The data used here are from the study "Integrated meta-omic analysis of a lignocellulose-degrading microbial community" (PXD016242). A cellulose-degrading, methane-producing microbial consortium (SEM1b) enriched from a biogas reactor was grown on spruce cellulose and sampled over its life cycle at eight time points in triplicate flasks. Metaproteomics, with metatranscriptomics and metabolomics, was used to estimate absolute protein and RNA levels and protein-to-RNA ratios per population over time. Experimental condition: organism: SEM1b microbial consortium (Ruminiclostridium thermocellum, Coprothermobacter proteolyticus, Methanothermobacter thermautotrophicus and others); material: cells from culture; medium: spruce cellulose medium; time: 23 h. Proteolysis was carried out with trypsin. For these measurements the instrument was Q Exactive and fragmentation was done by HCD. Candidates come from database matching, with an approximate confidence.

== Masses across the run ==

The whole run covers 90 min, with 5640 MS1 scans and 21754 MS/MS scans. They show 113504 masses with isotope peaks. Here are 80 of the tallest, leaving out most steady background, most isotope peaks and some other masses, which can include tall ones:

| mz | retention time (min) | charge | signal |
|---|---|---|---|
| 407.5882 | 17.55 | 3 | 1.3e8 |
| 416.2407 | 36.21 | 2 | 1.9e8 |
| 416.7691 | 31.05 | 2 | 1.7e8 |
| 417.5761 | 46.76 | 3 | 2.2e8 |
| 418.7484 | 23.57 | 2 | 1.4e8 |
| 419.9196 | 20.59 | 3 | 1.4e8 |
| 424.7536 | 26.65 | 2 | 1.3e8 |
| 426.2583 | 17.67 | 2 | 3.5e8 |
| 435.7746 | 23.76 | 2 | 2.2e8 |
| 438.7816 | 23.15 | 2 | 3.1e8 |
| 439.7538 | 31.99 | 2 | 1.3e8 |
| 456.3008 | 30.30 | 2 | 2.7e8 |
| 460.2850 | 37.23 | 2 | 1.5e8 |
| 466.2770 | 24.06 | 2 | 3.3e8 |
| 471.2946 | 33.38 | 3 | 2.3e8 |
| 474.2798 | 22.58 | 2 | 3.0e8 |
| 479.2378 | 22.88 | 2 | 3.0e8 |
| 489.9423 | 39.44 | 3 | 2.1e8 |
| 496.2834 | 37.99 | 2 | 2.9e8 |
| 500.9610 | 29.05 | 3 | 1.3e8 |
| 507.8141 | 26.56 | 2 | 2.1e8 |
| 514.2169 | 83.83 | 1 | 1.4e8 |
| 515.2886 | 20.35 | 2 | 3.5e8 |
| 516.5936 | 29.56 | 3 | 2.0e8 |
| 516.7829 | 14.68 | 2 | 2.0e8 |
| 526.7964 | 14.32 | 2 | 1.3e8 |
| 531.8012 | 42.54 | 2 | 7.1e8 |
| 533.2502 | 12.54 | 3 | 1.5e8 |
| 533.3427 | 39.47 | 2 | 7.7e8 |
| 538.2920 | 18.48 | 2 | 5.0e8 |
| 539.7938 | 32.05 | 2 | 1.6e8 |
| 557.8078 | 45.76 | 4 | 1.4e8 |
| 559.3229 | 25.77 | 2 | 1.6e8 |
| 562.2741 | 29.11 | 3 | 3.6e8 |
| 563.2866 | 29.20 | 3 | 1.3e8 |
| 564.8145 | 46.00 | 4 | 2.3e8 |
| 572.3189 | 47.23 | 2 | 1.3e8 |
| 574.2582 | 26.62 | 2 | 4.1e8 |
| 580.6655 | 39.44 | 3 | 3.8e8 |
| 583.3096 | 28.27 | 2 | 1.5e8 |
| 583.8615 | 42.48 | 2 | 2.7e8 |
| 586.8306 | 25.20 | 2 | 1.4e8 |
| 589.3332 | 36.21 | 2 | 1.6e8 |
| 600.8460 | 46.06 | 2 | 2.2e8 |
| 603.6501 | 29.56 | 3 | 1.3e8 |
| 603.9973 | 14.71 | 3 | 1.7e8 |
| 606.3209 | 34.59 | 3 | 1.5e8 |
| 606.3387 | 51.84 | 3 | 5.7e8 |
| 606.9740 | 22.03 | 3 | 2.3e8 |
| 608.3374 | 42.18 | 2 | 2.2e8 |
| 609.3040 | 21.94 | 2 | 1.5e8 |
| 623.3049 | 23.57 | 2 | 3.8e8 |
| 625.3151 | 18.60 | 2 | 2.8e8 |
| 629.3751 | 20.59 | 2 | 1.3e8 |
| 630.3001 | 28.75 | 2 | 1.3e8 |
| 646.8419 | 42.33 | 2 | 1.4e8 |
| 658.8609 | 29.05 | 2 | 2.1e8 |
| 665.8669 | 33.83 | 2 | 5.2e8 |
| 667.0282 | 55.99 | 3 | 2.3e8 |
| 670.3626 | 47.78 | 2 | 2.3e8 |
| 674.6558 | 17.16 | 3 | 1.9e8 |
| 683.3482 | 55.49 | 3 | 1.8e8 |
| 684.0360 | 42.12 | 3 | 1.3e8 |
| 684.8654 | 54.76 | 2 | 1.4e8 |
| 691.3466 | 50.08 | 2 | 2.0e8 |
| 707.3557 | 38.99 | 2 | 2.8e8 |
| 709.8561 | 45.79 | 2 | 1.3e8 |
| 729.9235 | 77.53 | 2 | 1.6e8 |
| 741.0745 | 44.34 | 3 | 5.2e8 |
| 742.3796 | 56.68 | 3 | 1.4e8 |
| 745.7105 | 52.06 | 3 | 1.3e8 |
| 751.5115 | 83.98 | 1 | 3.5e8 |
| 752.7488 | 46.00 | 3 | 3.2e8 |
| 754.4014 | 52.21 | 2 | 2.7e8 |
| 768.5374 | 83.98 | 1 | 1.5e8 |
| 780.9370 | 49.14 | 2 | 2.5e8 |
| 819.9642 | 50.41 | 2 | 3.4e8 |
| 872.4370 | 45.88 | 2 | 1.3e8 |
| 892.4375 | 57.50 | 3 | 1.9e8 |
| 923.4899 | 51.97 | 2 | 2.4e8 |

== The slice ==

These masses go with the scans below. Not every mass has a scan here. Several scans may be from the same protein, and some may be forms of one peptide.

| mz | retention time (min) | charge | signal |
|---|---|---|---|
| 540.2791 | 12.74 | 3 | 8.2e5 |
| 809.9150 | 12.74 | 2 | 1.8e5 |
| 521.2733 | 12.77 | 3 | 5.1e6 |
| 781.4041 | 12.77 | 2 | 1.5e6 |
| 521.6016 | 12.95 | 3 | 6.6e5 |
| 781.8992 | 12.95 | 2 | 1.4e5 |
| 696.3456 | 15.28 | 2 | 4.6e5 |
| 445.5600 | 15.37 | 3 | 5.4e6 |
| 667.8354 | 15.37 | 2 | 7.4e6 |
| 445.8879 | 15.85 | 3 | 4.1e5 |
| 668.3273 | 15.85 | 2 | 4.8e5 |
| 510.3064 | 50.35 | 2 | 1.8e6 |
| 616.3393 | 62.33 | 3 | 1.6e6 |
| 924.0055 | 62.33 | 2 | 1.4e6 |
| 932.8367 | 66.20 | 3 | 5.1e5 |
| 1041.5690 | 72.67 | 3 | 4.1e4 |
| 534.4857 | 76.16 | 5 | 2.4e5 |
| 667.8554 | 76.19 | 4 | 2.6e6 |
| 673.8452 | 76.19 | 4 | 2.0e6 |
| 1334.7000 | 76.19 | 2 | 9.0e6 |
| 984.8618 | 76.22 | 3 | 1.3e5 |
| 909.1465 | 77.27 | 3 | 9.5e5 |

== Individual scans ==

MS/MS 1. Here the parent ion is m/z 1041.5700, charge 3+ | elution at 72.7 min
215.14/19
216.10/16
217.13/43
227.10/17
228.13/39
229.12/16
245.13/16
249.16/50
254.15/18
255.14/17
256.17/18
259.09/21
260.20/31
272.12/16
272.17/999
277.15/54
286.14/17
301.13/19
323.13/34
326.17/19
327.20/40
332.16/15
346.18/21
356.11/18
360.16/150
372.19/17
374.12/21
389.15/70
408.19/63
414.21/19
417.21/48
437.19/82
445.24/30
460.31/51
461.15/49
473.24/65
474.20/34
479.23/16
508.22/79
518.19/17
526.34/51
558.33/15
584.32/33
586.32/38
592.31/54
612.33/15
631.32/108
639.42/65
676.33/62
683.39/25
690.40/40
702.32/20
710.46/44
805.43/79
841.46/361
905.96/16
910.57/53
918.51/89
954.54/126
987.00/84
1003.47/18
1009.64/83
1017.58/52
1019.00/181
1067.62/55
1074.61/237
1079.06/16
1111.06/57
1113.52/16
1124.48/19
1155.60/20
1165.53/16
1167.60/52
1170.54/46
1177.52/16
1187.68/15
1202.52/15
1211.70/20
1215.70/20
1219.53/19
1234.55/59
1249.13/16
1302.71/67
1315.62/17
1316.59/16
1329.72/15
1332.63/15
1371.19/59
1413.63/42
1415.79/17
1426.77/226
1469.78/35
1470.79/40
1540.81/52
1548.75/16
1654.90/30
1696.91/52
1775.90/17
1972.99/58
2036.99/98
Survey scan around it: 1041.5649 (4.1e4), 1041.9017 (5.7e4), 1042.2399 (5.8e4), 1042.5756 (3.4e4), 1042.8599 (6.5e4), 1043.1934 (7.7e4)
Best hit: IAAAKAIASLVSDEELNPDFILPLPFDPR, 0.99
Source protein: Malic protein NAD-binding protein (Cthe_0344, A3DCA3, Acetivibrio thermocellus)
Fragment ions: internal PF-CO at 217.13; internal LN at 228.13; internal PF at 245.13; y2-NH3 at 255.14; b3 at 256.17; internal EE at 259.09; y2 at 272.17; b4 at 327.20; internal DEE-H2O at 356.11; internal PDF at 360.16; internal DEE at 374.12; internal SDEE at 461.15; internal PDFI at 473.24; internal NPDF at 474.20; b6 at 526.34; internal PDFIL at 586.32; y5 at 631.32; b7 at 639.42; b8 at 710.46; y7 at 841.46; b10 at 910.57; y8 at 954.54; b11 at 1009.64; y9 at 1067.62; b13 at 1211.70; y11 at 1329.72; y12 at 1426.77; b15 at 1469.78; b15 13C at 1470.79; y13 at 1540.81; b17 at 1696.91

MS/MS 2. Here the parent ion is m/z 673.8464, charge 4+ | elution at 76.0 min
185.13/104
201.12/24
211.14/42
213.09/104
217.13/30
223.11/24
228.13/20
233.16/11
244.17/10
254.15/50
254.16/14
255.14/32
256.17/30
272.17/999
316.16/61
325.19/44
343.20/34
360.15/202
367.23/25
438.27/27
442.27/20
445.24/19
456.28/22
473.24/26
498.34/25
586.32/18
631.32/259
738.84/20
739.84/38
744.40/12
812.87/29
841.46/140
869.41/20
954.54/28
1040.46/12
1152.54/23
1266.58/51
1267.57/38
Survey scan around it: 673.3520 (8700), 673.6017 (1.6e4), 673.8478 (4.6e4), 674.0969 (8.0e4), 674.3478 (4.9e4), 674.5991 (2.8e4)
Best hit: AIASLVSDEELNPDFILPLPFDPR with an aluminium ion in place of three protons (+23.958 Da); the site is not settled, 0.40
Source protein: Malic protein NAD-binding protein (Cthe_0344, A3DCA3, Acetivibrio thermocellus), if the peptide is right
Fragment ions: b2 at 185.13; internal SL at 201.12; internal LP at 211.14; internal PD at 213.09; internal LN at 228.13; y2-H2O at 254.16; y2-NH3 at 255.14; b3 at 256.17; y2 at 272.17; y5++ at 316.16; b4-H2O at 325.19; b4 at 343.20; internal PDF at 360.15; b5-H2O at 438.27; b5 at 456.28; internal PDFI at 473.24; internal PDFIL at 586.32; y5 at 631.32; y6 at 744.40; y7 at 841.46; y8 at 954.54; b11 at 1152.54; b12 at 1266.58

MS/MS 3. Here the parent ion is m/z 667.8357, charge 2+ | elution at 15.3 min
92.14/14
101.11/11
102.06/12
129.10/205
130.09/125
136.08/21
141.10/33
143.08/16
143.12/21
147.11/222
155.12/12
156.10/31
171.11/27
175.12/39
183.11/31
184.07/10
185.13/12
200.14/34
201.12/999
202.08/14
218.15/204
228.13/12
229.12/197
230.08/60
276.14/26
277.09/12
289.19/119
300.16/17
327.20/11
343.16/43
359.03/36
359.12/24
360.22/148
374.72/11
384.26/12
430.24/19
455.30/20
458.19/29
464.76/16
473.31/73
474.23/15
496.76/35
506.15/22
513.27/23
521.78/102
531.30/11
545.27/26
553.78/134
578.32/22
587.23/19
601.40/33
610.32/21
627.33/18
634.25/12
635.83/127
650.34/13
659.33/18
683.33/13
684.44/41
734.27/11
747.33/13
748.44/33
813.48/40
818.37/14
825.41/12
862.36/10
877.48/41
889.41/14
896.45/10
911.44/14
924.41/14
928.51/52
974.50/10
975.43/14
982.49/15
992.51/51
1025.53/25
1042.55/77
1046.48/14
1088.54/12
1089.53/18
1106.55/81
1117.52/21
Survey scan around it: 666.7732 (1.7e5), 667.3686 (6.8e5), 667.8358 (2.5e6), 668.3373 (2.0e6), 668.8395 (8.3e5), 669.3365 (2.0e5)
Best hit: DINDEM[Oxidation]KIAAAK, 0.99
Source protein: Malic protein NAD-binding protein (Cthe_0344, A3DCA3, Acetivibrio thermocellus)
Fragment ions: immonium K at 101.11; immonium E at 102.06; y1-H2O at 129.10; y1-NH3 at 130.09; internal AA at 143.08; y1 at 147.11; internal IA at 185.13; y2-H2O at 200.14; a2 at 201.12; internal ND-CO at 202.08; y2 at 218.15; internal IN at 228.13; b2 at 229.12; internal ND at 230.08; internal M[Oxidation]K at 276.14; internal EM[Oxidation] at 277.09; y3 at 289.19; internal IAAA at 327.20; b3 at 343.16; internal NDE at 359.12; y4 at 360.22; y7++ at 374.72; internal KIAA at 384.26; y8-H2O++ at 430.24; b4 at 458.19; y9-CH4SO++ at 464.76; y5 at 473.31; y9++ at 496.76; internal NDEM[Oxidation] at 506.15; y10-CH4SO++ at 521.78; y10-NH3++ at 545.27; y10++ at 553.78; y11-CH4SO++ at 578.32; b5 at 587.23; y6 at 601.40; y11++ at 610.32; prec-CH4SO++ at 635.83; prec-NH3++ at 659.33; y7-CH4SO at 684.44; b6 at 734.27; y7 at 748.44; y8-CH4SO at 813.48; b7 at 862.36; y8 at 877.48; b8-CH4SO at 911.44; y9-CH4SO at 928.51; y9-H2O at 974.50; b9-CH4SO at 982.49; y9 at 992.51; y10-CH4SO at 1042.55; b9 at 1046.48; y10-H2O at 1088.54; y10-NH3 at 1089.53; y10 at 1106.55; b10 at 1117.52

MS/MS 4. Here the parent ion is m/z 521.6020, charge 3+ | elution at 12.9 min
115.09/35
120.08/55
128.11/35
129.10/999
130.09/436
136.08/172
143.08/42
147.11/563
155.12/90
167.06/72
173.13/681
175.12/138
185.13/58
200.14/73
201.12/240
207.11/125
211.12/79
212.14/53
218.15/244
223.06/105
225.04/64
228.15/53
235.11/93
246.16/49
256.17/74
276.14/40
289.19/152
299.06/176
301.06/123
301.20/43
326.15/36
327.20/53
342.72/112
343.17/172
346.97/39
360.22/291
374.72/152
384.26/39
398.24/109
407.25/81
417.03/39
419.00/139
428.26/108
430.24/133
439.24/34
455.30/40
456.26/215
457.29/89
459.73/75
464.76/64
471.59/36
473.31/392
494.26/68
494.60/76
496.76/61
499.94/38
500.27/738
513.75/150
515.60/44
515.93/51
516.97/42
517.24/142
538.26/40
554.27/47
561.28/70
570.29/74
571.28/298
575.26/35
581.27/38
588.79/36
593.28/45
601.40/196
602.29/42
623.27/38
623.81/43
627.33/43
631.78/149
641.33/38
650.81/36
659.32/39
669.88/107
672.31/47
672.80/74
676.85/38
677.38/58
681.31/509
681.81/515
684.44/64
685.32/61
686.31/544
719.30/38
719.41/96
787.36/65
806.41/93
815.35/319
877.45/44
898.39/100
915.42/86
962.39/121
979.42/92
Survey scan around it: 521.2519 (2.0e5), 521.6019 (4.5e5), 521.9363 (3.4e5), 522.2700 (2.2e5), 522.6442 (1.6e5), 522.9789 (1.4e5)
Compared with scan 3, this peptide measures about 228.13 Da heavier. The peaks in common include scan 3's y1, y2, y3, y4, y5, y6, y7++ and y9++. Moved by the same mass: that scan's b3 to 571.28 (b5 here), b4 to 686.31 (b6 here), b5 to 815.35 (b7 here), b6 to 962.39 (b8 here).
Best hit: ARDIN[Deamidated]DEM[Oxidation]KIAAAK, 0.99
Source protein: Malic protein NAD-binding protein (Cthe_0344, A3DCA3, Acetivibrio thermocellus)
Fragment ions: y1-H2O at 129.10; y1-NH3 at 130.09; y1 at 147.11; y2-H2O at 200.14; y2-NH3 at 201.12; b2-NH3 at 211.12; y2 at 218.15; b2 at 228.15; internal IAA at 256.17; y3 at 289.19; y6++ at 301.20; b3-NH3 at 326.15; internal IAAA at 327.20; y7-CH4SO++ at 342.72; b3 at 343.17; y4 at 360.22; y7++ at 374.72; internal KIAA at 384.26; y8-CH4SO++ at 407.25; a4 at 428.26; y8-H2O++ at 430.24; y8++ at 439.24; b4 at 456.26; y9-CH4SO++ at 464.76; y5 at 473.31; y9++ at 496.76; prec-CH4SO+++ at 500.27; prec-H2O+++ at 515.60; prec-H2O+++ 13C at 515.93; y10++ at 554.27; b5 at 571.28; b10-H2O++ at 593.28; y6 at 601.40; b10++ at 602.29; y12-H2O++ at 659.32; y7-CH4SO at 684.44; b6 at 686.31; a7 at 787.36; b7 at 815.35; b8-CH4SO at 898.39; b8 at 962.39

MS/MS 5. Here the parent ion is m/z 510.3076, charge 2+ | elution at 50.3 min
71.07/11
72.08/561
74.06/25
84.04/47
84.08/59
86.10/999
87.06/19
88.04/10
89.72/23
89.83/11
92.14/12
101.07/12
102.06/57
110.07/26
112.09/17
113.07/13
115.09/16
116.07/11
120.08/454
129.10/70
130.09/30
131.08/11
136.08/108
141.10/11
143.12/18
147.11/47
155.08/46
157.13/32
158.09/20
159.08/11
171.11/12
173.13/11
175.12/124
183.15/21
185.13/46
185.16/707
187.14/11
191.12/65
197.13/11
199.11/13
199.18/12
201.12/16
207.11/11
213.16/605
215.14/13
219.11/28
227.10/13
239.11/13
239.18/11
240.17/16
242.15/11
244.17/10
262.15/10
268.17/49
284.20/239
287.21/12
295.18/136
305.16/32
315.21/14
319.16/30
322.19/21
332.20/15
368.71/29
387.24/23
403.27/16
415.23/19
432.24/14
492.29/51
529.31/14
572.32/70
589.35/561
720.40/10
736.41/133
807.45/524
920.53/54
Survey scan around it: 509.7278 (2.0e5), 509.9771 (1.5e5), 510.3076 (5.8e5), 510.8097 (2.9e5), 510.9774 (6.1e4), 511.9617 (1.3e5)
Best hit: VLAFPGIFR, 0.99
Source protein: Malic protein NAD-binding protein (Cthe_0344, A3DCA3, Acetivibrio thermocellus)
Fragment ions: immonium V at 72.08; immonium L/I at 86.10; immonium R-NH3 at 112.09; immonium F at 120.08; internal GI-CO at 143.12; internal PG at 155.08; internal LA-CO at 157.13; y1-NH3 at 158.09; internal GI at 171.11; y1 at 175.12; internal LA at 185.13; a2 at 185.16; internal AF-CO at 191.12; b2 at 213.16; internal AF at 219.11; internal PGI at 268.17; b3 at 284.20; y5++ at 295.18; y2-NH3 at 305.16; y2 at 322.19; internal LAF at 332.20; y6++ at 368.71; internal FPGI at 415.23; y4 at 492.29; y5-NH3 at 572.32; y5 at 589.35; y6 at 736.41; y7 at 807.45; y8 at 920.53

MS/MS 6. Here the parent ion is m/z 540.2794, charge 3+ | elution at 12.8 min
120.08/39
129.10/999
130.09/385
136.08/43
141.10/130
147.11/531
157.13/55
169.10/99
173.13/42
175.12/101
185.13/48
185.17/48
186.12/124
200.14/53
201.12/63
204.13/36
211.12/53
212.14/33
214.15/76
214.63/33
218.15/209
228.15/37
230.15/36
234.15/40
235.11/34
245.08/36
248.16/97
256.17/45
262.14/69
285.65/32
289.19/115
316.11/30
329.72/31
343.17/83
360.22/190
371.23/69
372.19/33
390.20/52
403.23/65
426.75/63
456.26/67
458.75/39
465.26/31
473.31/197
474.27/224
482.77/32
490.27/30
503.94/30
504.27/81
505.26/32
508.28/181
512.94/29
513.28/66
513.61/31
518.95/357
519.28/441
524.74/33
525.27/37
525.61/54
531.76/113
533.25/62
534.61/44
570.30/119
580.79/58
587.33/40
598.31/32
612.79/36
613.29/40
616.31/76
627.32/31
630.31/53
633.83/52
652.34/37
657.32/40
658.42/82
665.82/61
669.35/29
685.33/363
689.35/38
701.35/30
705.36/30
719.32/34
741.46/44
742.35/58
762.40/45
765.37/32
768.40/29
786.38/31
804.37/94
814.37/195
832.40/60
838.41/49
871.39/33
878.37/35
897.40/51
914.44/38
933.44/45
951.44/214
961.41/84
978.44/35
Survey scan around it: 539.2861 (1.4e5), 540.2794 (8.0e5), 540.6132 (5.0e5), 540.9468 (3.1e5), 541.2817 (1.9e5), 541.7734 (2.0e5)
Against scan 4, the neutral mass is about 56.03 Da heavier. Recurring here: scan 4's b2, b3, b4, y1, y2, y3, y4 and y5. Moved by the same mass, divided by the ion's charge: scan 4's b10++ to 630.31.
Best hit: ARDINDEM[Oxidation]K[Carbamidomethyl]IAAAK, 0.90
Source protein: Malic protein NAD-binding protein (Cthe_0344, A3DCA3, Acetivibrio thermocellus)
Fragment ions: y1-H2O at 129.10; y1-NH3 at 130.09; y1 at 147.11; y2-H2O at 200.14; y2-NH3 at 201.12; b2-NH3 at 211.12; y2 at 218.15; b2 at 228.15; internal IAA at 256.17; b5++ at 285.65; y3 at 289.19; y6++ at 329.72; b3 at 343.17; y4 at 360.22; y7-CH4SO++ at 371.23; y7++ at 403.23; b4 at 456.26; y8-H2O++ at 458.75; y5 at 473.31; prec-CH4SO+++ at 518.95; prec-CH4SO+++ 13C at 519.28; y9++ at 525.27; prec-NH3+++ at 534.61; b5 at 570.30; b10++ at 630.31; b11-NH3++ at 657.32; y6 at 658.42; b11++ at 665.82; b6 at 685.33; b12++ at 701.35; y7-CH4SO at 741.46; b7 at 814.37; b8-CH4SO at 897.40; b8 at 961.41

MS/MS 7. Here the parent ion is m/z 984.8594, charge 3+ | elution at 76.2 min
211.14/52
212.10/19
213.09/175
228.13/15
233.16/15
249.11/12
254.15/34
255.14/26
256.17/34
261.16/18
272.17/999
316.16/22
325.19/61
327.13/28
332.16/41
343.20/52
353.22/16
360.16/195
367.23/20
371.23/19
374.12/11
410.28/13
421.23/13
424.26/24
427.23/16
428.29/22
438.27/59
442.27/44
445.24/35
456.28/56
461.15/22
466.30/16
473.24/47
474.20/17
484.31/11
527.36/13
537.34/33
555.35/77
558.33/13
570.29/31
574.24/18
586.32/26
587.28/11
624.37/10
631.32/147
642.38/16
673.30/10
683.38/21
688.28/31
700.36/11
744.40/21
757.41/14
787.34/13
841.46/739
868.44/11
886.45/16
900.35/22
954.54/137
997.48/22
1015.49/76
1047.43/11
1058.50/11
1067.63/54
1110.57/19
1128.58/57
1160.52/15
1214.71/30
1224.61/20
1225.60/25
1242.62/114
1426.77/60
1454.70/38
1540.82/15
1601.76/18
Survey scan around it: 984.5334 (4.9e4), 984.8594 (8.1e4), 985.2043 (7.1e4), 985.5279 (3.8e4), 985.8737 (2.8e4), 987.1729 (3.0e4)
Best hit: AIASLVSDEELNPDFILPLPFDPRVGK, 0.90
Source protein: Malic protein NAD-binding protein (Cthe_0344, A3DCA3, Acetivibrio thermocellus)
Fragment ions: b3 at 256.17; b4-H2O at 325.19; b4 at 343.20; a5 at 428.29; b5-H2O at 438.27; b5 at 456.28; a6 at 527.36; b6-H2O at 537.34; b6 at 555.35; b7-H2O at 624.37; b7 at 642.38; b8 at 757.41; b9-H2O at 868.44; b9 at 886.45; b10-H2O at 997.48; b10 at 1015.49; b11-H2O at 1110.57; b11 at 1128.58; b12-H2O at 1224.61; b12-NH3 at 1225.60; b12 at 1242.62; b14 at 1454.70; b15 at 1601.76

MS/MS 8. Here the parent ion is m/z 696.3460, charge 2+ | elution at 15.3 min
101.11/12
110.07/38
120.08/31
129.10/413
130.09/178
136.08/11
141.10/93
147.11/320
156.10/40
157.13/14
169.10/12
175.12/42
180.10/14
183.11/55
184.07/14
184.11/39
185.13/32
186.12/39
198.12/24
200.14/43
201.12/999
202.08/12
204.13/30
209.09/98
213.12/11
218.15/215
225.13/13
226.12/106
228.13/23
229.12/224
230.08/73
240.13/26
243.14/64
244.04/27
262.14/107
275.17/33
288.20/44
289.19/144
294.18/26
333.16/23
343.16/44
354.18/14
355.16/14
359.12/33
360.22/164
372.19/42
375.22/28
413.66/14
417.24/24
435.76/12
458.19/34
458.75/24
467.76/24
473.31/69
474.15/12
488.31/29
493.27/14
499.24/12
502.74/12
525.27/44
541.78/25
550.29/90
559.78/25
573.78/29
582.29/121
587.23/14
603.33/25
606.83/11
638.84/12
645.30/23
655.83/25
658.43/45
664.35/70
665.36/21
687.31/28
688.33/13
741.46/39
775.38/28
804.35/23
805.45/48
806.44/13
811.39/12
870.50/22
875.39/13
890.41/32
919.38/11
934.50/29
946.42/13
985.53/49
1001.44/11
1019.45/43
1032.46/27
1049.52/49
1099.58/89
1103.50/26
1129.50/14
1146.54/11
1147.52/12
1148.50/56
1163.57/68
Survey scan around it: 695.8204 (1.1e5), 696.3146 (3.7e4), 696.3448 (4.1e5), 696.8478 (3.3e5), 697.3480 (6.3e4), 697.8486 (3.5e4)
Relative to scan 3, this peptide measures about 57.02 Da heavier. Shared peaks include that scan's b3, b4, b5, y1, y2, y3, y4 and y5. Moved by the same mass: that scan's b7 to 919.38, b9 to 1103.50, y6 to 658.43, y7 to 805.45, y8 to 934.50.
Best hit: DINDEM[Oxidation]K[Carbamidomethyl]IAAAK, 0.75
Source protein: Malic protein NAD-binding protein (Cthe_0344, A3DCA3, Acetivibrio thermocellus), if the peptide is right
Fragment ions: immonium K at 101.11; y1-H2O at 129.10; y1-NH3 at 130.09; y1 at 147.11; internal IA-CO at 157.13; internal IA at 185.13; y2-H2O at 200.14; a2 at 201.12; internal ND-CO at 202.08; y2 at 218.15; internal IN at 228.13; b2 at 229.12; internal ND at 230.08; y3 at 289.19; internal M[Oxidation]K[Carbamidomethyl] at 333.16; b3 at 343.16; internal NDE at 359.12; y4 at 360.22; y8-CH4SO++ at 435.76; b4 at 458.19; y8-H2O++ at 458.75; y8++ at 467.76; y5 at 473.31; y9-CH4SO++ at 493.27; y9++ at 525.27; y10-CH4SO++ at 550.29; y10-NH3++ at 573.78; y10++ at 582.29; b5 at 587.23; y11-CH4SO++ at 606.83; y11++ at 638.84; y6 at 658.43; prec-CH4SO++ at 664.35; y7-CH4SO at 741.46; y7 at 805.45; y8-CH4SO at 870.50; b7 at 919.38; y8 at 934.50; y9-CH4SO at 985.53; b8 at 1032.46; y9 at 1049.52; y10-CH4SO at 1099.58; b9 at 1103.50; y10-NH3 at 1146.54; y10 at 1163.57

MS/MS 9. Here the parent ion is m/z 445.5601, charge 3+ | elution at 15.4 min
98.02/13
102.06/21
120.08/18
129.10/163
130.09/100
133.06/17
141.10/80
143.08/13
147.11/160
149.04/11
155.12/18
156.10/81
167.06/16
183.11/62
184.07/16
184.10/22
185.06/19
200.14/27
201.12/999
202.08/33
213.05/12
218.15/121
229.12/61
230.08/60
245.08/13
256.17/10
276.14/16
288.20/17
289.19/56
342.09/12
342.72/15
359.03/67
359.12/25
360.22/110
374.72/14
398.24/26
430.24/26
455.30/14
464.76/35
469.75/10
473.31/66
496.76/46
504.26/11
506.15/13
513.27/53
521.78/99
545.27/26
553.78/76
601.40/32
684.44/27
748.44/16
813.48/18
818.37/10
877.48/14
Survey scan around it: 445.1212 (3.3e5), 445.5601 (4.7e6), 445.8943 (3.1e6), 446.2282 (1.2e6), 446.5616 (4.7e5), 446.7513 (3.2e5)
Same neutral mass as scan 3, in a different charge state and at about the same time. Shared peaks include that scan's y4, y5, y6, y7, y7++, y8, y9++ and y10++.
Best hit: DINDEM[Oxidation]KIAAAK, 0.99
Source protein: Malic protein NAD-binding protein (Cthe_0344, A3DCA3, Acetivibrio thermocellus)
Fragment ions: immonium E at 102.06; y1-H2O at 129.10; y1-NH3 at 130.09; internal AA at 143.08; y1 at 147.11; y2-H2O at 200.14; a2 at 201.12; internal ND-CO at 202.08; y2 at 218.15; b2 at 229.12; internal ND at 230.08; internal DE at 245.08; internal IAA at 256.17; internal M[Oxidation]K at 276.14; y3 at 289.19; y7-CH4SO++ at 342.72; internal NDE at 359.12; y4 at 360.22; y7++ at 374.72; y8-H2O++ at 430.24; y9-CH4SO++ at 464.76; y5 at 473.31; y9++ at 496.76; internal NDEM[Oxidation] at 506.15; y10-CH4SO++ at 521.78; y10-NH3++ at 545.27; y10++ at 553.78; y6 at 601.40; y7-CH4SO at 684.44; y7 at 748.44; y8-CH4SO at 813.48; y8 at 877.48

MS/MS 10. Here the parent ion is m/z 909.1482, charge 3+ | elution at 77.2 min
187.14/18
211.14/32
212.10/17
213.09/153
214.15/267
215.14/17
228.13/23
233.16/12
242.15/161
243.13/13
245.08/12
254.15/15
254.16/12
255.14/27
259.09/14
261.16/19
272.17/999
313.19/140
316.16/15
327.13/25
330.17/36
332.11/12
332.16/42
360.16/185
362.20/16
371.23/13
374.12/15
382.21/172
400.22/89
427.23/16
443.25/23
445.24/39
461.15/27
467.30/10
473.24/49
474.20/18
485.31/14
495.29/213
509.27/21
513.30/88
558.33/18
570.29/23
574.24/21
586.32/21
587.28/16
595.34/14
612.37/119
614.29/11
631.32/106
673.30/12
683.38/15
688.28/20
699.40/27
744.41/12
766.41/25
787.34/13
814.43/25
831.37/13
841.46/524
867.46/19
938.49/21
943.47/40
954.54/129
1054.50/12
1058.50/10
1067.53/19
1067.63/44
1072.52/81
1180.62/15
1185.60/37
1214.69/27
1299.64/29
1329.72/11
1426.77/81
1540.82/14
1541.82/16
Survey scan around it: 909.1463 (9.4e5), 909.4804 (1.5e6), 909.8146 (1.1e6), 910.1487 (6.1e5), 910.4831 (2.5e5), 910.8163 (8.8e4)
Against scan 1, this peptide measures about 397.27 Da lighter. Shared peaks include that scan's y2, y5, y7, y8, y9, y11, y12 and y13. Shifted by that mass: scan 1's b7 to 242.15 (b2 here), b8 to 313.19 (b3 here), b10 to 513.30 (b5 here), b11 to 612.37 (b6 here), b13 to 814.43 (b8 here).
Best hit: [Carbamidomethyl]-AIASLVSDEELNPDFILPLPFDPR, 0.75
Source protein: Malic protein NAD-binding protein (Cthe_0344, A3DCA3, Acetivibrio thermocellus), if the peptide is right
Fragment ions: internal LP at 211.14; internal NP at 212.10; internal PD at 213.09; a2 at 214.15; internal EL-CO at 215.14; internal LN at 228.13; internal FI-CO at 233.16; b2 at 242.15; internal EL at 243.13; internal DE at 245.08; y2-H2O at 254.16; y2-NH3 at 255.14; internal EE at 259.09; internal FI at 261.16; y2 at 272.17; b3 at 313.19; y5++ at 316.16; internal NPD at 327.13; internal SDE at 332.11; internal PDF at 360.16; internal ASLV at 371.23; internal DEE at 374.12; b4-H2O at 382.21; b4 at 400.22; internal SDEE at 461.15; internal PDFI at 473.24; internal NPDF at 474.20; a5 at 485.31; b5-H2O at 495.29; b5 at 513.30; internal PLPFD at 570.29; internal PDFIL at 586.32; b6 at 612.37; y5-NH3 at 614.29; y5 at 631.32; internal PDFILP at 683.38; b7 at 699.40; y6 at 744.41; b8 at 814.43; y7 at 841.46; b9 at 943.47; y8 at 954.54; b10-H2O at 1054.50; y9 at 1067.63; b10 at 1072.52; b11 at 1185.60; y10 at 1214.69; b12 at 1299.64; y11 at 1329.72; y12 at 1426.77; y13 at 1540.82; y13 13C at 1541.82

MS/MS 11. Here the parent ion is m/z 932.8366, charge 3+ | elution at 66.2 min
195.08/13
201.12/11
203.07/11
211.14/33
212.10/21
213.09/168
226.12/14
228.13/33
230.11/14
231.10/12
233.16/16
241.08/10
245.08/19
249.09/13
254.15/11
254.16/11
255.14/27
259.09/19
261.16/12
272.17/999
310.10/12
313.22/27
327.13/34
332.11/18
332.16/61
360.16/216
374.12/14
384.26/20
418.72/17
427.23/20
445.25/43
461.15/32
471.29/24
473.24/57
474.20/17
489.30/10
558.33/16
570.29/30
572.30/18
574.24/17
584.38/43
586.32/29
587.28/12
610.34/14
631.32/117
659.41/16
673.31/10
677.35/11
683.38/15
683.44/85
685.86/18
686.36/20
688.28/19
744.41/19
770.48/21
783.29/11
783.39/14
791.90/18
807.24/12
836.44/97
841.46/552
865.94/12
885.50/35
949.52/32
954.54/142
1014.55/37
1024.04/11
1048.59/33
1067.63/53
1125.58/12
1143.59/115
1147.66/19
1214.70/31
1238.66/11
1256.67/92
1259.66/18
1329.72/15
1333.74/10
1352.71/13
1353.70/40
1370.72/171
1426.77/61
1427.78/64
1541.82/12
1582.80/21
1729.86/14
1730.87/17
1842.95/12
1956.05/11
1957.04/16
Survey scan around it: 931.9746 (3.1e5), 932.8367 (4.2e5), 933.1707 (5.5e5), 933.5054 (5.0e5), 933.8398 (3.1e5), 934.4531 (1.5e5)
Against scan 1, this peptide measures about 326.20 Da lighter. Recurring here: scan 1's y2, y5, y7, y8, y9, y11 and y12. Moved by the same mass: scan 1's b7 to 313.22 (b3 here), b8 to 384.26 (b4 here), b10 to 584.38 (b6 here), b11 to 683.44 (b7 here), b13 to 885.50 (b9 here).
Best hit: KAIASLVSDEELNPDFILPLPFDPR, 0.99
Source protein: Malic protein NAD-binding protein (Cthe_0344, A3DCA3, Acetivibrio thermocellus)
Fragment ions: internal SL at 201.12; internal SD at 203.07; internal LP at 211.14; internal NP at 212.10; internal PD at 213.09; internal LN at 228.13; internal EE-CO at 231.10; internal FI-CO at 233.16; internal EE-H2O at 241.08; internal DE at 245.08; y2-H2O at 254.16; y2-NH3 at 255.14; internal EE at 259.09; internal FI at 261.16; y2 at 272.17; b3 at 313.22; internal NPD at 327.13; internal SDE at 332.11; internal PDF at 360.16; internal DEE at 374.12; b4 at 384.26; internal SDEE at 461.15; b5 at 471.29; internal PDFI at 473.24; internal NPDF at 474.20; internal PLPFD at 570.29; b11++ at 572.30; b6 at 584.38; internal PDFIL at 586.32; y5 at 631.32; b13-NH3++ at 677.35; internal PDFILP at 683.38; b7 at 683.44; b13++ at 685.86; b13++ 13C at 686.36; y6 at 744.41; b8 at 770.48; b15-NH3++ at 783.39; b15++ at 791.90; y7 at 841.46; b9 at 885.50; y8 at 954.54; b10 at 1014.55; y9 at 1067.63; b11-H2O at 1125.58; b11 at 1143.59; y10 at 1214.70; b12-H2O at 1238.66; b12 at 1256.67; y11 at 1329.72; b13-H2O at 1352.71; b13-NH3 at 1353.70; b13 at 1370.72; y12 at 1426.77; y12 13C at 1427.78; b15 at 1582.80; b16 at 1729.86; b16 13C at 1730.87; b17 at 1842.95; b18 at 1956.05; b18 13C at 1957.04

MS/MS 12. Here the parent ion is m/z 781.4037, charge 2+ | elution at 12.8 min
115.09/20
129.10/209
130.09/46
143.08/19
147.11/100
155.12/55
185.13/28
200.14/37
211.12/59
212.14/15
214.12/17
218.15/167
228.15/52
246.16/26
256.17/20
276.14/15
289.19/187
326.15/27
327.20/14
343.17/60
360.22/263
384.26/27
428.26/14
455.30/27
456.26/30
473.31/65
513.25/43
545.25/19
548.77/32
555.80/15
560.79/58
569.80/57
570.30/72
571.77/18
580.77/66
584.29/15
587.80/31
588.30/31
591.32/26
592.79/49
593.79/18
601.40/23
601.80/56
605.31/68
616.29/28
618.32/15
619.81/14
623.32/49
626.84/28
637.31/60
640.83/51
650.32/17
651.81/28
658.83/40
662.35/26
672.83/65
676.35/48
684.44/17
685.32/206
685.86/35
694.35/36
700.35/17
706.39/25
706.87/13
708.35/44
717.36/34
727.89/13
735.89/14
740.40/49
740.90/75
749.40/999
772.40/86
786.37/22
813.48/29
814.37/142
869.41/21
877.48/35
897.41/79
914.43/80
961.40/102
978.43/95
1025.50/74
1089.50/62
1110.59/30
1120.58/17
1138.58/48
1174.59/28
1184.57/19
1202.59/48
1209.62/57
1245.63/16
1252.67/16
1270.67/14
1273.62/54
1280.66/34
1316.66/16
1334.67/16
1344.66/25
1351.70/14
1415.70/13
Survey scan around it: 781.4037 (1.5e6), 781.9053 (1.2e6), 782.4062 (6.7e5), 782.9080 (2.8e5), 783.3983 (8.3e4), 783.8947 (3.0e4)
Compared with scan 6, the neutral mass is about 57.02 Da lighter. Shared peaks include scan 6's b6, b7, b8, y1, y2, y3, y4 and y5. Shifted by that mass, divided by the ion's charge: that scan's b10++ to 601.80, b11++ to 637.31, b12++ to 672.83, y6 to 601.40.
Best hit: ARDINDEM[Oxidation]KIAAAK, 0.99
Source protein: Malic protein NAD-binding protein (Cthe_0344, A3DCA3, Acetivibrio thermocellus)
Fragment ions: internal AA-CO at 115.09; y1-H2O at 129.10; y1-NH3 at 130.09; internal AA at 143.08; y1 at 147.11; internal IA at 185.13; y2-H2O at 200.14; b2-NH3 at 211.12; internal AAA at 214.12; y2 at 218.15; b2 at 228.15; internal IAA at 256.17; internal M[Oxidation]K at 276.14; y3 at 289.19; b3-NH3 at 326.15; internal IAAA at 327.20; b3 at 343.17; y4 at 360.22; internal KIAA at 384.26; a4 at 428.26; b4 at 456.26; y5 at 473.31; b9++ at 545.25; b5 at 570.30; b10-H2O++ at 592.79; y6 at 601.40; b10++ at 601.80; b11++ at 637.31; y12-H2O++ at 658.83; b12++ at 672.83; y7-CH4SO at 684.44; b6 at 685.32; b13++ at 708.35; prec-CH4SO++ at 749.40; prec-H2O++ at 772.40; a7 at 786.37; y8-CH4SO at 813.48; b7 at 814.37; y8 at 877.48; b8-CH4SO at 897.41; b8 at 961.40; b9-CH4SO at 1025.50; b9 at 1089.50; b10-CH4SO at 1138.58; a10 at 1174.59; b10-H2O at 1184.57; b10 at 1202.59; b11-CH4SO at 1209.62; a11 at 1245.63; y12-CH4SO at 1270.67; b11 at 1273.62; b12-CH4SO at 1280.66; y12-H2O at 1316.66; y12 at 1334.67; b12 at 1344.66; b13-CH4SO at 1351.70; b13 at 1415.70

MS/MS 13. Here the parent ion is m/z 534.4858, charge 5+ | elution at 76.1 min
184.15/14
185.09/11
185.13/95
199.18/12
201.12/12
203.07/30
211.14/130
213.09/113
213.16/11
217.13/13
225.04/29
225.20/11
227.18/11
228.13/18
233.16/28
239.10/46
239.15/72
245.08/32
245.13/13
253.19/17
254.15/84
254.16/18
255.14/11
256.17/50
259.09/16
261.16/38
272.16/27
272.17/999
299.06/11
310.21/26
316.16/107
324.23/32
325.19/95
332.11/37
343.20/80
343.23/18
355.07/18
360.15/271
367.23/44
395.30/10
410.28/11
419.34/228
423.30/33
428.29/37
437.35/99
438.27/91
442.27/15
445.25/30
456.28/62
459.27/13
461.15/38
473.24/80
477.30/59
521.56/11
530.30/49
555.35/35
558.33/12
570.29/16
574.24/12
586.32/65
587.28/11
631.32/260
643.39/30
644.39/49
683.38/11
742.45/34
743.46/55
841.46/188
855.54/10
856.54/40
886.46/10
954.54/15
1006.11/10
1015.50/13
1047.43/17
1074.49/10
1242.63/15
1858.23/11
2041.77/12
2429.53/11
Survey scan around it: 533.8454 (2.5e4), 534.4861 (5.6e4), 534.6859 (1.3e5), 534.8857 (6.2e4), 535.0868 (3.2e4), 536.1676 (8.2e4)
Compared with scan 11, this peptide measures about 128.10 Da lighter. Recurring here: scan 11's y2, y5, y7 and y8. Moved by the same mass: that scan's b3 to 185.13 (b2 here), b4 to 256.17 (b3 here), b5 to 343.20 (b4 here), b6 to 456.28 (b5 here), b7 to 555.35 (b6 here).
Best hit: AIASLVSDEELNPDFILPLPFDPR, 0.99
Source protein: Malic protein NAD-binding protein (Cthe_0344, A3DCA3, Acetivibrio thermocellus)
Fragment ions: internal PD-CO at 185.09; b2 at 185.13; internal IL-CO at 199.18; internal SL at 201.12; internal SD at 203.07; internal PD at 213.09; internal LV at 213.16; internal PF-CO at 217.13; internal IL at 227.18; internal LN at 228.13; internal FI-CO at 233.16; internal DE at 245.08; internal PF at 245.13; internal IAS-H2O at 254.15; y2-H2O at 254.16; y2-NH3 at 255.14; b3 at 256.17; internal EE at 259.09; internal FI at 261.16; internal IAS at 272.16; y2 at 272.17; y5++ at 316.16; b4-H2O at 325.19; internal SDE at 332.11; b4 at 343.20; internal PDF at 360.15; a5 at 428.29; b5-H2O at 438.27; b5 at 456.28; internal SDEE at 461.15; internal PDFI at 473.24; b6 at 555.35; internal PLPFD at 570.29; internal PDFIL at 586.32; y5 at 631.32; internal PDFILP at 683.38; y7 at 841.46; b9 at 886.46; y8 at 954.54; b10 at 1015.50; b12 at 1242.63
Apparently also in the isolation window: LPIVLAAVNR, 2+, precursor 533.34. Ions: b2 at 211.14; b3 at 324.23; b4 at 423.30; y4 at 459.27; y5 at 530.30; y6 at 643.39; y7 at 742.45

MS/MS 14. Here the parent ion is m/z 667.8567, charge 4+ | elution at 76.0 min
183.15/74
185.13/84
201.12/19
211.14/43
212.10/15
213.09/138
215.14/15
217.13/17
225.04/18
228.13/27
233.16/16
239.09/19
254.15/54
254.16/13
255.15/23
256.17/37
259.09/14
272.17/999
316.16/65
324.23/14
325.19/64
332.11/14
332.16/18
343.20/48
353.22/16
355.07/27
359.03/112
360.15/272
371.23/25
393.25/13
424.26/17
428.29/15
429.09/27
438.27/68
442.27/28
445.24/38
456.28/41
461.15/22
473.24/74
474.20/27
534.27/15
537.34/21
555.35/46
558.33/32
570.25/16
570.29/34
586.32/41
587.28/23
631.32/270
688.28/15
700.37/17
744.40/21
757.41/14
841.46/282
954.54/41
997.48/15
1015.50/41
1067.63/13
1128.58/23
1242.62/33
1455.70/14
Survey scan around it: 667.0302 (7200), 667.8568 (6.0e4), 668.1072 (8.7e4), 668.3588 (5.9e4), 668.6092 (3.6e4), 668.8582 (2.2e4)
Same neutral mass as scan 13, in a different charge state and at about the same time. The peaks in common include that scan's b6, b10, b12, y2, y5, y5++, y7 and y8.
Best hit: AIASLVSDEELNPDFILPLPFDPR, 0.99
Source protein: Malic protein NAD-binding protein (Cthe_0344, A3DCA3, Acetivibrio thermocellus)
Fragment ions: internal LP-CO at 183.15; b2 at 185.13; internal SL at 201.12; internal LP at 211.14; internal NP at 212.10; internal PD at 213.09; internal LN at 228.13; y2-H2O at 254.16; y2-NH3 at 255.15; b3 at 256.17; internal EE at 259.09; y2 at 272.17; y5++ at 316.16; internal ILP at 324.23; b4-H2O at 325.19; internal SDE at 332.11; b4 at 343.20; internal PDF at 360.15; internal ASLV at 371.23; a5 at 428.29; b5-H2O at 438.27; b5 at 456.28; internal SDEE at 461.15; internal PDFI at 473.24; internal NPDF at 474.20; y4 at 534.27; b6-H2O at 537.34; b6 at 555.35; internal PLPFD at 570.29; internal PDFIL at 586.32; y5 at 631.32; y6 at 744.40; b8 at 757.41; y7 at 841.46; y8 at 954.54; b10-H2O at 997.48; b10 at 1015.50; y9 at 1067.63; b11 at 1128.58; b12 at 1242.62

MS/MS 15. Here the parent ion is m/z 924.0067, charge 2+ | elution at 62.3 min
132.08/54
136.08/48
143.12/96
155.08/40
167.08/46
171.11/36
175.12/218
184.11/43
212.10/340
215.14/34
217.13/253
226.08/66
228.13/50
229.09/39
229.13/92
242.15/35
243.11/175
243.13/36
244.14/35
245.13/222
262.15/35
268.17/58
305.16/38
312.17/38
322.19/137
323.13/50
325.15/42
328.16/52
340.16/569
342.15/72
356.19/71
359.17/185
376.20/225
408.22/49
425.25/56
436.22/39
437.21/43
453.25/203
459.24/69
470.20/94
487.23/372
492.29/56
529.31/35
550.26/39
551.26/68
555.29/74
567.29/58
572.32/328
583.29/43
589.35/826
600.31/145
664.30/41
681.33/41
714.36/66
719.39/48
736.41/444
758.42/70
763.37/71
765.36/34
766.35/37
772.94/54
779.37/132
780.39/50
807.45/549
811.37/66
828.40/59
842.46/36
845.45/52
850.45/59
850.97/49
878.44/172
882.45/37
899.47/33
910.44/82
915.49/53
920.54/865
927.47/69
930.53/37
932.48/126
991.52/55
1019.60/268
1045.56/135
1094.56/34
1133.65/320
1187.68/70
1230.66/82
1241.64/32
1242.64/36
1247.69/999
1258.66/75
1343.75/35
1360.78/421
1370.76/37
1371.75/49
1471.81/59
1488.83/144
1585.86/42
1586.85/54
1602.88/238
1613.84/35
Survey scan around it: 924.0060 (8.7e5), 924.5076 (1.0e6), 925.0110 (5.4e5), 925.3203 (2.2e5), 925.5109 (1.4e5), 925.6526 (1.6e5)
Relative to scan 5, the neutral mass is about 827.40 Da heavier. The peaks in common include scan 5's y1, y2, y4, y5, y6, y7 and y8.
Best hit: FPNQINNVLAFPGIFR, 0.99
Source protein: Malic protein NAD-binding protein (Cthe_0344, A3DCA3, Acetivibrio thermocellus)
Fragment ions: internal GI-CO at 143.12; internal PG at 155.08; internal GI at 171.11; y1 at 175.12; internal PN-CO at 184.11; internal PN at 212.10; a2 at 217.13; internal IN at 228.13; internal NN at 229.09; internal QI at 242.15; internal NQ at 243.11; b2 at 245.13; internal PGI at 268.17; y2-NH3 at 305.16; y2 at 322.19; internal NNV at 328.16; internal PNQ at 340.16; b3-NH3 at 342.15; internal NQI at 356.19; b3 at 359.17; internal PNQI at 453.25; a4 at 459.24; b4-NH3 at 470.20; b4 at 487.23; y4 at 492.29; internal PNQIN at 567.29; y5-NH3 at 572.32; b5-NH3 at 583.29; y5 at 589.35; b5 at 600.31; internal PNQINN at 681.33; b6 at 714.36; y6-NH3 at 719.39; y6 at 736.41; y7 at 807.45; b7-NH3 at 811.37; b7 at 828.40; a8 at 899.47; b8-NH3 at 910.44; prec-NH3++ at 915.49; y8 at 920.54; b8 at 927.47; y9 at 1019.60; b10-NH3 at 1094.56; y10 at 1133.65; y11-NH3 at 1230.66; b11-NH3 at 1241.64; b11-NH3 13C at 1242.64; y11 at 1247.69; b11 at 1258.66; y12-NH3 at 1343.75; y12 at 1360.78; y13-NH3 at 1471.81; y13 at 1488.83; y14-NH3 at 1585.86; y14-NH3 13C at 1586.85; y14 at 1602.88

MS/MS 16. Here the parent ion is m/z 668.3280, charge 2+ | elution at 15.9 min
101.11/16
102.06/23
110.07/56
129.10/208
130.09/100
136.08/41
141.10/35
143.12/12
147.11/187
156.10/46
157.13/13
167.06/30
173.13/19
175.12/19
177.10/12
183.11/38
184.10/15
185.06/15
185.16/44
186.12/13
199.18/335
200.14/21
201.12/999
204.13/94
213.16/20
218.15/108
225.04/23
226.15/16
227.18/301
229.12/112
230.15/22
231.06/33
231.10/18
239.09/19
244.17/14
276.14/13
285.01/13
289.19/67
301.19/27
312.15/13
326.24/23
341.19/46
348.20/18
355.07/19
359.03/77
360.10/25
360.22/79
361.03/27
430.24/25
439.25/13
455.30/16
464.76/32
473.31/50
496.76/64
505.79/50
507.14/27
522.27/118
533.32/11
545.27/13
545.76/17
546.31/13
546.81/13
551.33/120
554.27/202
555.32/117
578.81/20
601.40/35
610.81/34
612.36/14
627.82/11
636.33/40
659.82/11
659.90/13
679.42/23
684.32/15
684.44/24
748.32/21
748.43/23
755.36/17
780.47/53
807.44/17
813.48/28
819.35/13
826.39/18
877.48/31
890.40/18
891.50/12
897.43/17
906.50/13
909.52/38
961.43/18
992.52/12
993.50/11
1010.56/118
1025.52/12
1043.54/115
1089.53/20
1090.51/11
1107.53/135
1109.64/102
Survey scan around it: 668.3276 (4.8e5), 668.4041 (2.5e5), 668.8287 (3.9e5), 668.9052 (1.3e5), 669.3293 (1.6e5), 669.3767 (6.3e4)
Relative to scan 9, this peptide measures about 0.98 Da heavier. The peaks in common include scan 9's y2, y3, y4, y5, y6, y7, y8 and y9++. Shifted by that mass, divided by the ion's charge: scan 9's y10++ to 554.27.
Best hit: DIN[Deamidated]DEM[Oxidation]KIAAAK, 0.99
Source protein: Malic protein NAD-binding protein (Cthe_0344, A3DCA3, Acetivibrio thermocellus)
Fragment ions: immonium K at 101.11; immonium E at 102.06; y1-H2O at 129.10; y1-NH3 at 130.09; y1 at 147.11; y2-H2O at 200.14; a2 at 201.12; y2 at 218.15; b2 at 229.12; internal N[Deamidated]D at 231.06; internal M[Oxidation]K at 276.14; y3 at 289.19; internal N[Deamidated]DE at 360.10; y4 at 360.22; y8-H2O++ at 430.24; y8++ at 439.25; y9-CH4SO++ at 464.76; y5 at 473.31; y9++ at 496.76; internal N[Deamidated]DEM[Oxidation] at 507.14; y10-CH4SO++ at 522.27; y10-H2O++ at 545.27; y10-NH3++ at 545.76; y10++ at 554.27; y11-CH4SO++ at 578.81; y6 at 601.40; y11++ at 610.81; prec-CH4SO++ at 636.33; y7-CH4SO at 684.44; y7 at 748.43; y8-CH4SO at 813.48; y8 at 877.48; y9 at 992.52; y10-CH4SO at 1043.54; y10-H2O at 1089.53; y10-NH3 at 1090.51; y10 at 1107.53

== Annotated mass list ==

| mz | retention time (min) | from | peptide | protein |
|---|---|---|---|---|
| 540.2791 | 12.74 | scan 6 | ARDINDEM[Oxidation]K[Carbamidomethyl]IAAAK | Malic protein NAD-binding protein (A3DCA3) |
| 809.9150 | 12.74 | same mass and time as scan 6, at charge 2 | ARDINDEM[Oxidation]K[Carbamidomethyl]IAAAK | Malic protein NAD-binding protein (A3DCA3) |
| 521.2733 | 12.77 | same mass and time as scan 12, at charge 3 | ARDINDEM[Oxidation]KIAAAK | Malic protein NAD-binding protein (A3DCA3) |
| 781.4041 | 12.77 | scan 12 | ARDINDEM[Oxidation]KIAAAK | Malic protein NAD-binding protein (A3DCA3) |
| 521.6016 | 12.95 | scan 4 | ARDIN[Deamidated]DEM[Oxidation]KIAAAK | Malic protein NAD-binding protein (A3DCA3) |
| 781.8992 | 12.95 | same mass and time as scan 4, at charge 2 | ARDIN[Deamidated]DEM[Oxidation]KIAAAK | Malic protein NAD-binding protein (A3DCA3) |
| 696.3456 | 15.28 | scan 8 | DINDEM[Oxidation]K[Carbamidomethyl]IAAAK (uncertain) | Malic protein NAD-binding protein (A3DCA3), if the peptide is right |
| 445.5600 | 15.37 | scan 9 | DINDEM[Oxidation]KIAAAK | Malic protein NAD-binding protein (A3DCA3) |
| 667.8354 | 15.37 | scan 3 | DINDEM[Oxidation]KIAAAK | Malic protein NAD-binding protein (A3DCA3) |
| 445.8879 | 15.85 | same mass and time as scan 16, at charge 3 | DIN[Deamidated]DEM[Oxidation]KIAAAK | Malic protein NAD-binding protein (A3DCA3) |
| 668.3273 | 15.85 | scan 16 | DIN[Deamidated]DEM[Oxidation]KIAAAK | Malic protein NAD-binding protein (A3DCA3) |
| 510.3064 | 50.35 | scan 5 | VLAFPGIFR | Malic protein NAD-binding protein (A3DCA3) |
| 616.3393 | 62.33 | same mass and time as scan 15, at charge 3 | FPNQINNVLAFPGIFR | Malic protein NAD-binding protein (A3DCA3) |
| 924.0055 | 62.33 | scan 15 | FPNQINNVLAFPGIFR | Malic protein NAD-binding protein (A3DCA3) |
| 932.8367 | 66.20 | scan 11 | KAIASLVSDEELNPDFILPLPFDPR | Malic protein NAD-binding protein (A3DCA3) |
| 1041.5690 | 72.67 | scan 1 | IAAAKAIASLVSDEELNPDFILPLPFDPR | Malic protein NAD-binding protein (A3DCA3) |
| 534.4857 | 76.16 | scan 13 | AIASLVSDEELNPDFILPLPFDPR | Malic protein NAD-binding protein (A3DCA3) |
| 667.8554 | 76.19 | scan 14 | AIASLVSDEELNPDFILPLPFDPR | Malic protein NAD-binding protein (A3DCA3) |
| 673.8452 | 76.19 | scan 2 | AIASLVSDEELNPDFILPLPFDPR + an aluminium ion in place of three protons (+23.958 Da) (site open) (only a guess) | Malic protein NAD-binding protein (A3DCA3), if the peptide is right |
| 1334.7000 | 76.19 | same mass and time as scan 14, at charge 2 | AIASLVSDEELNPDFILPLPFDPR | Malic protein NAD-binding protein (A3DCA3) |
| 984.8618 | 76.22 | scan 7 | AIASLVSDEELNPDFILPLPFDPRVGK | Malic protein NAD-binding protein (A3DCA3) |
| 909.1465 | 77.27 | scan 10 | [Carbamidomethyl]-AIASLVSDEELNPDFILPLPFDPR (uncertain) | Malic protein NAD-binding protein (A3DCA3), if the peptide is right |

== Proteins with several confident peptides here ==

- Scans 1, 3, 4, 5, 6, 7, 9, 11, 12, 13, 14, 15 and 16: 8 peptides of Malic protein NAD-binding protein (Cthe_0344, A3DCA3, Acetivibrio thermocellus). These scans cover residues 310-325 and 332-372 of its 390 residues. Scans 2, 8 and 10 may belong here too.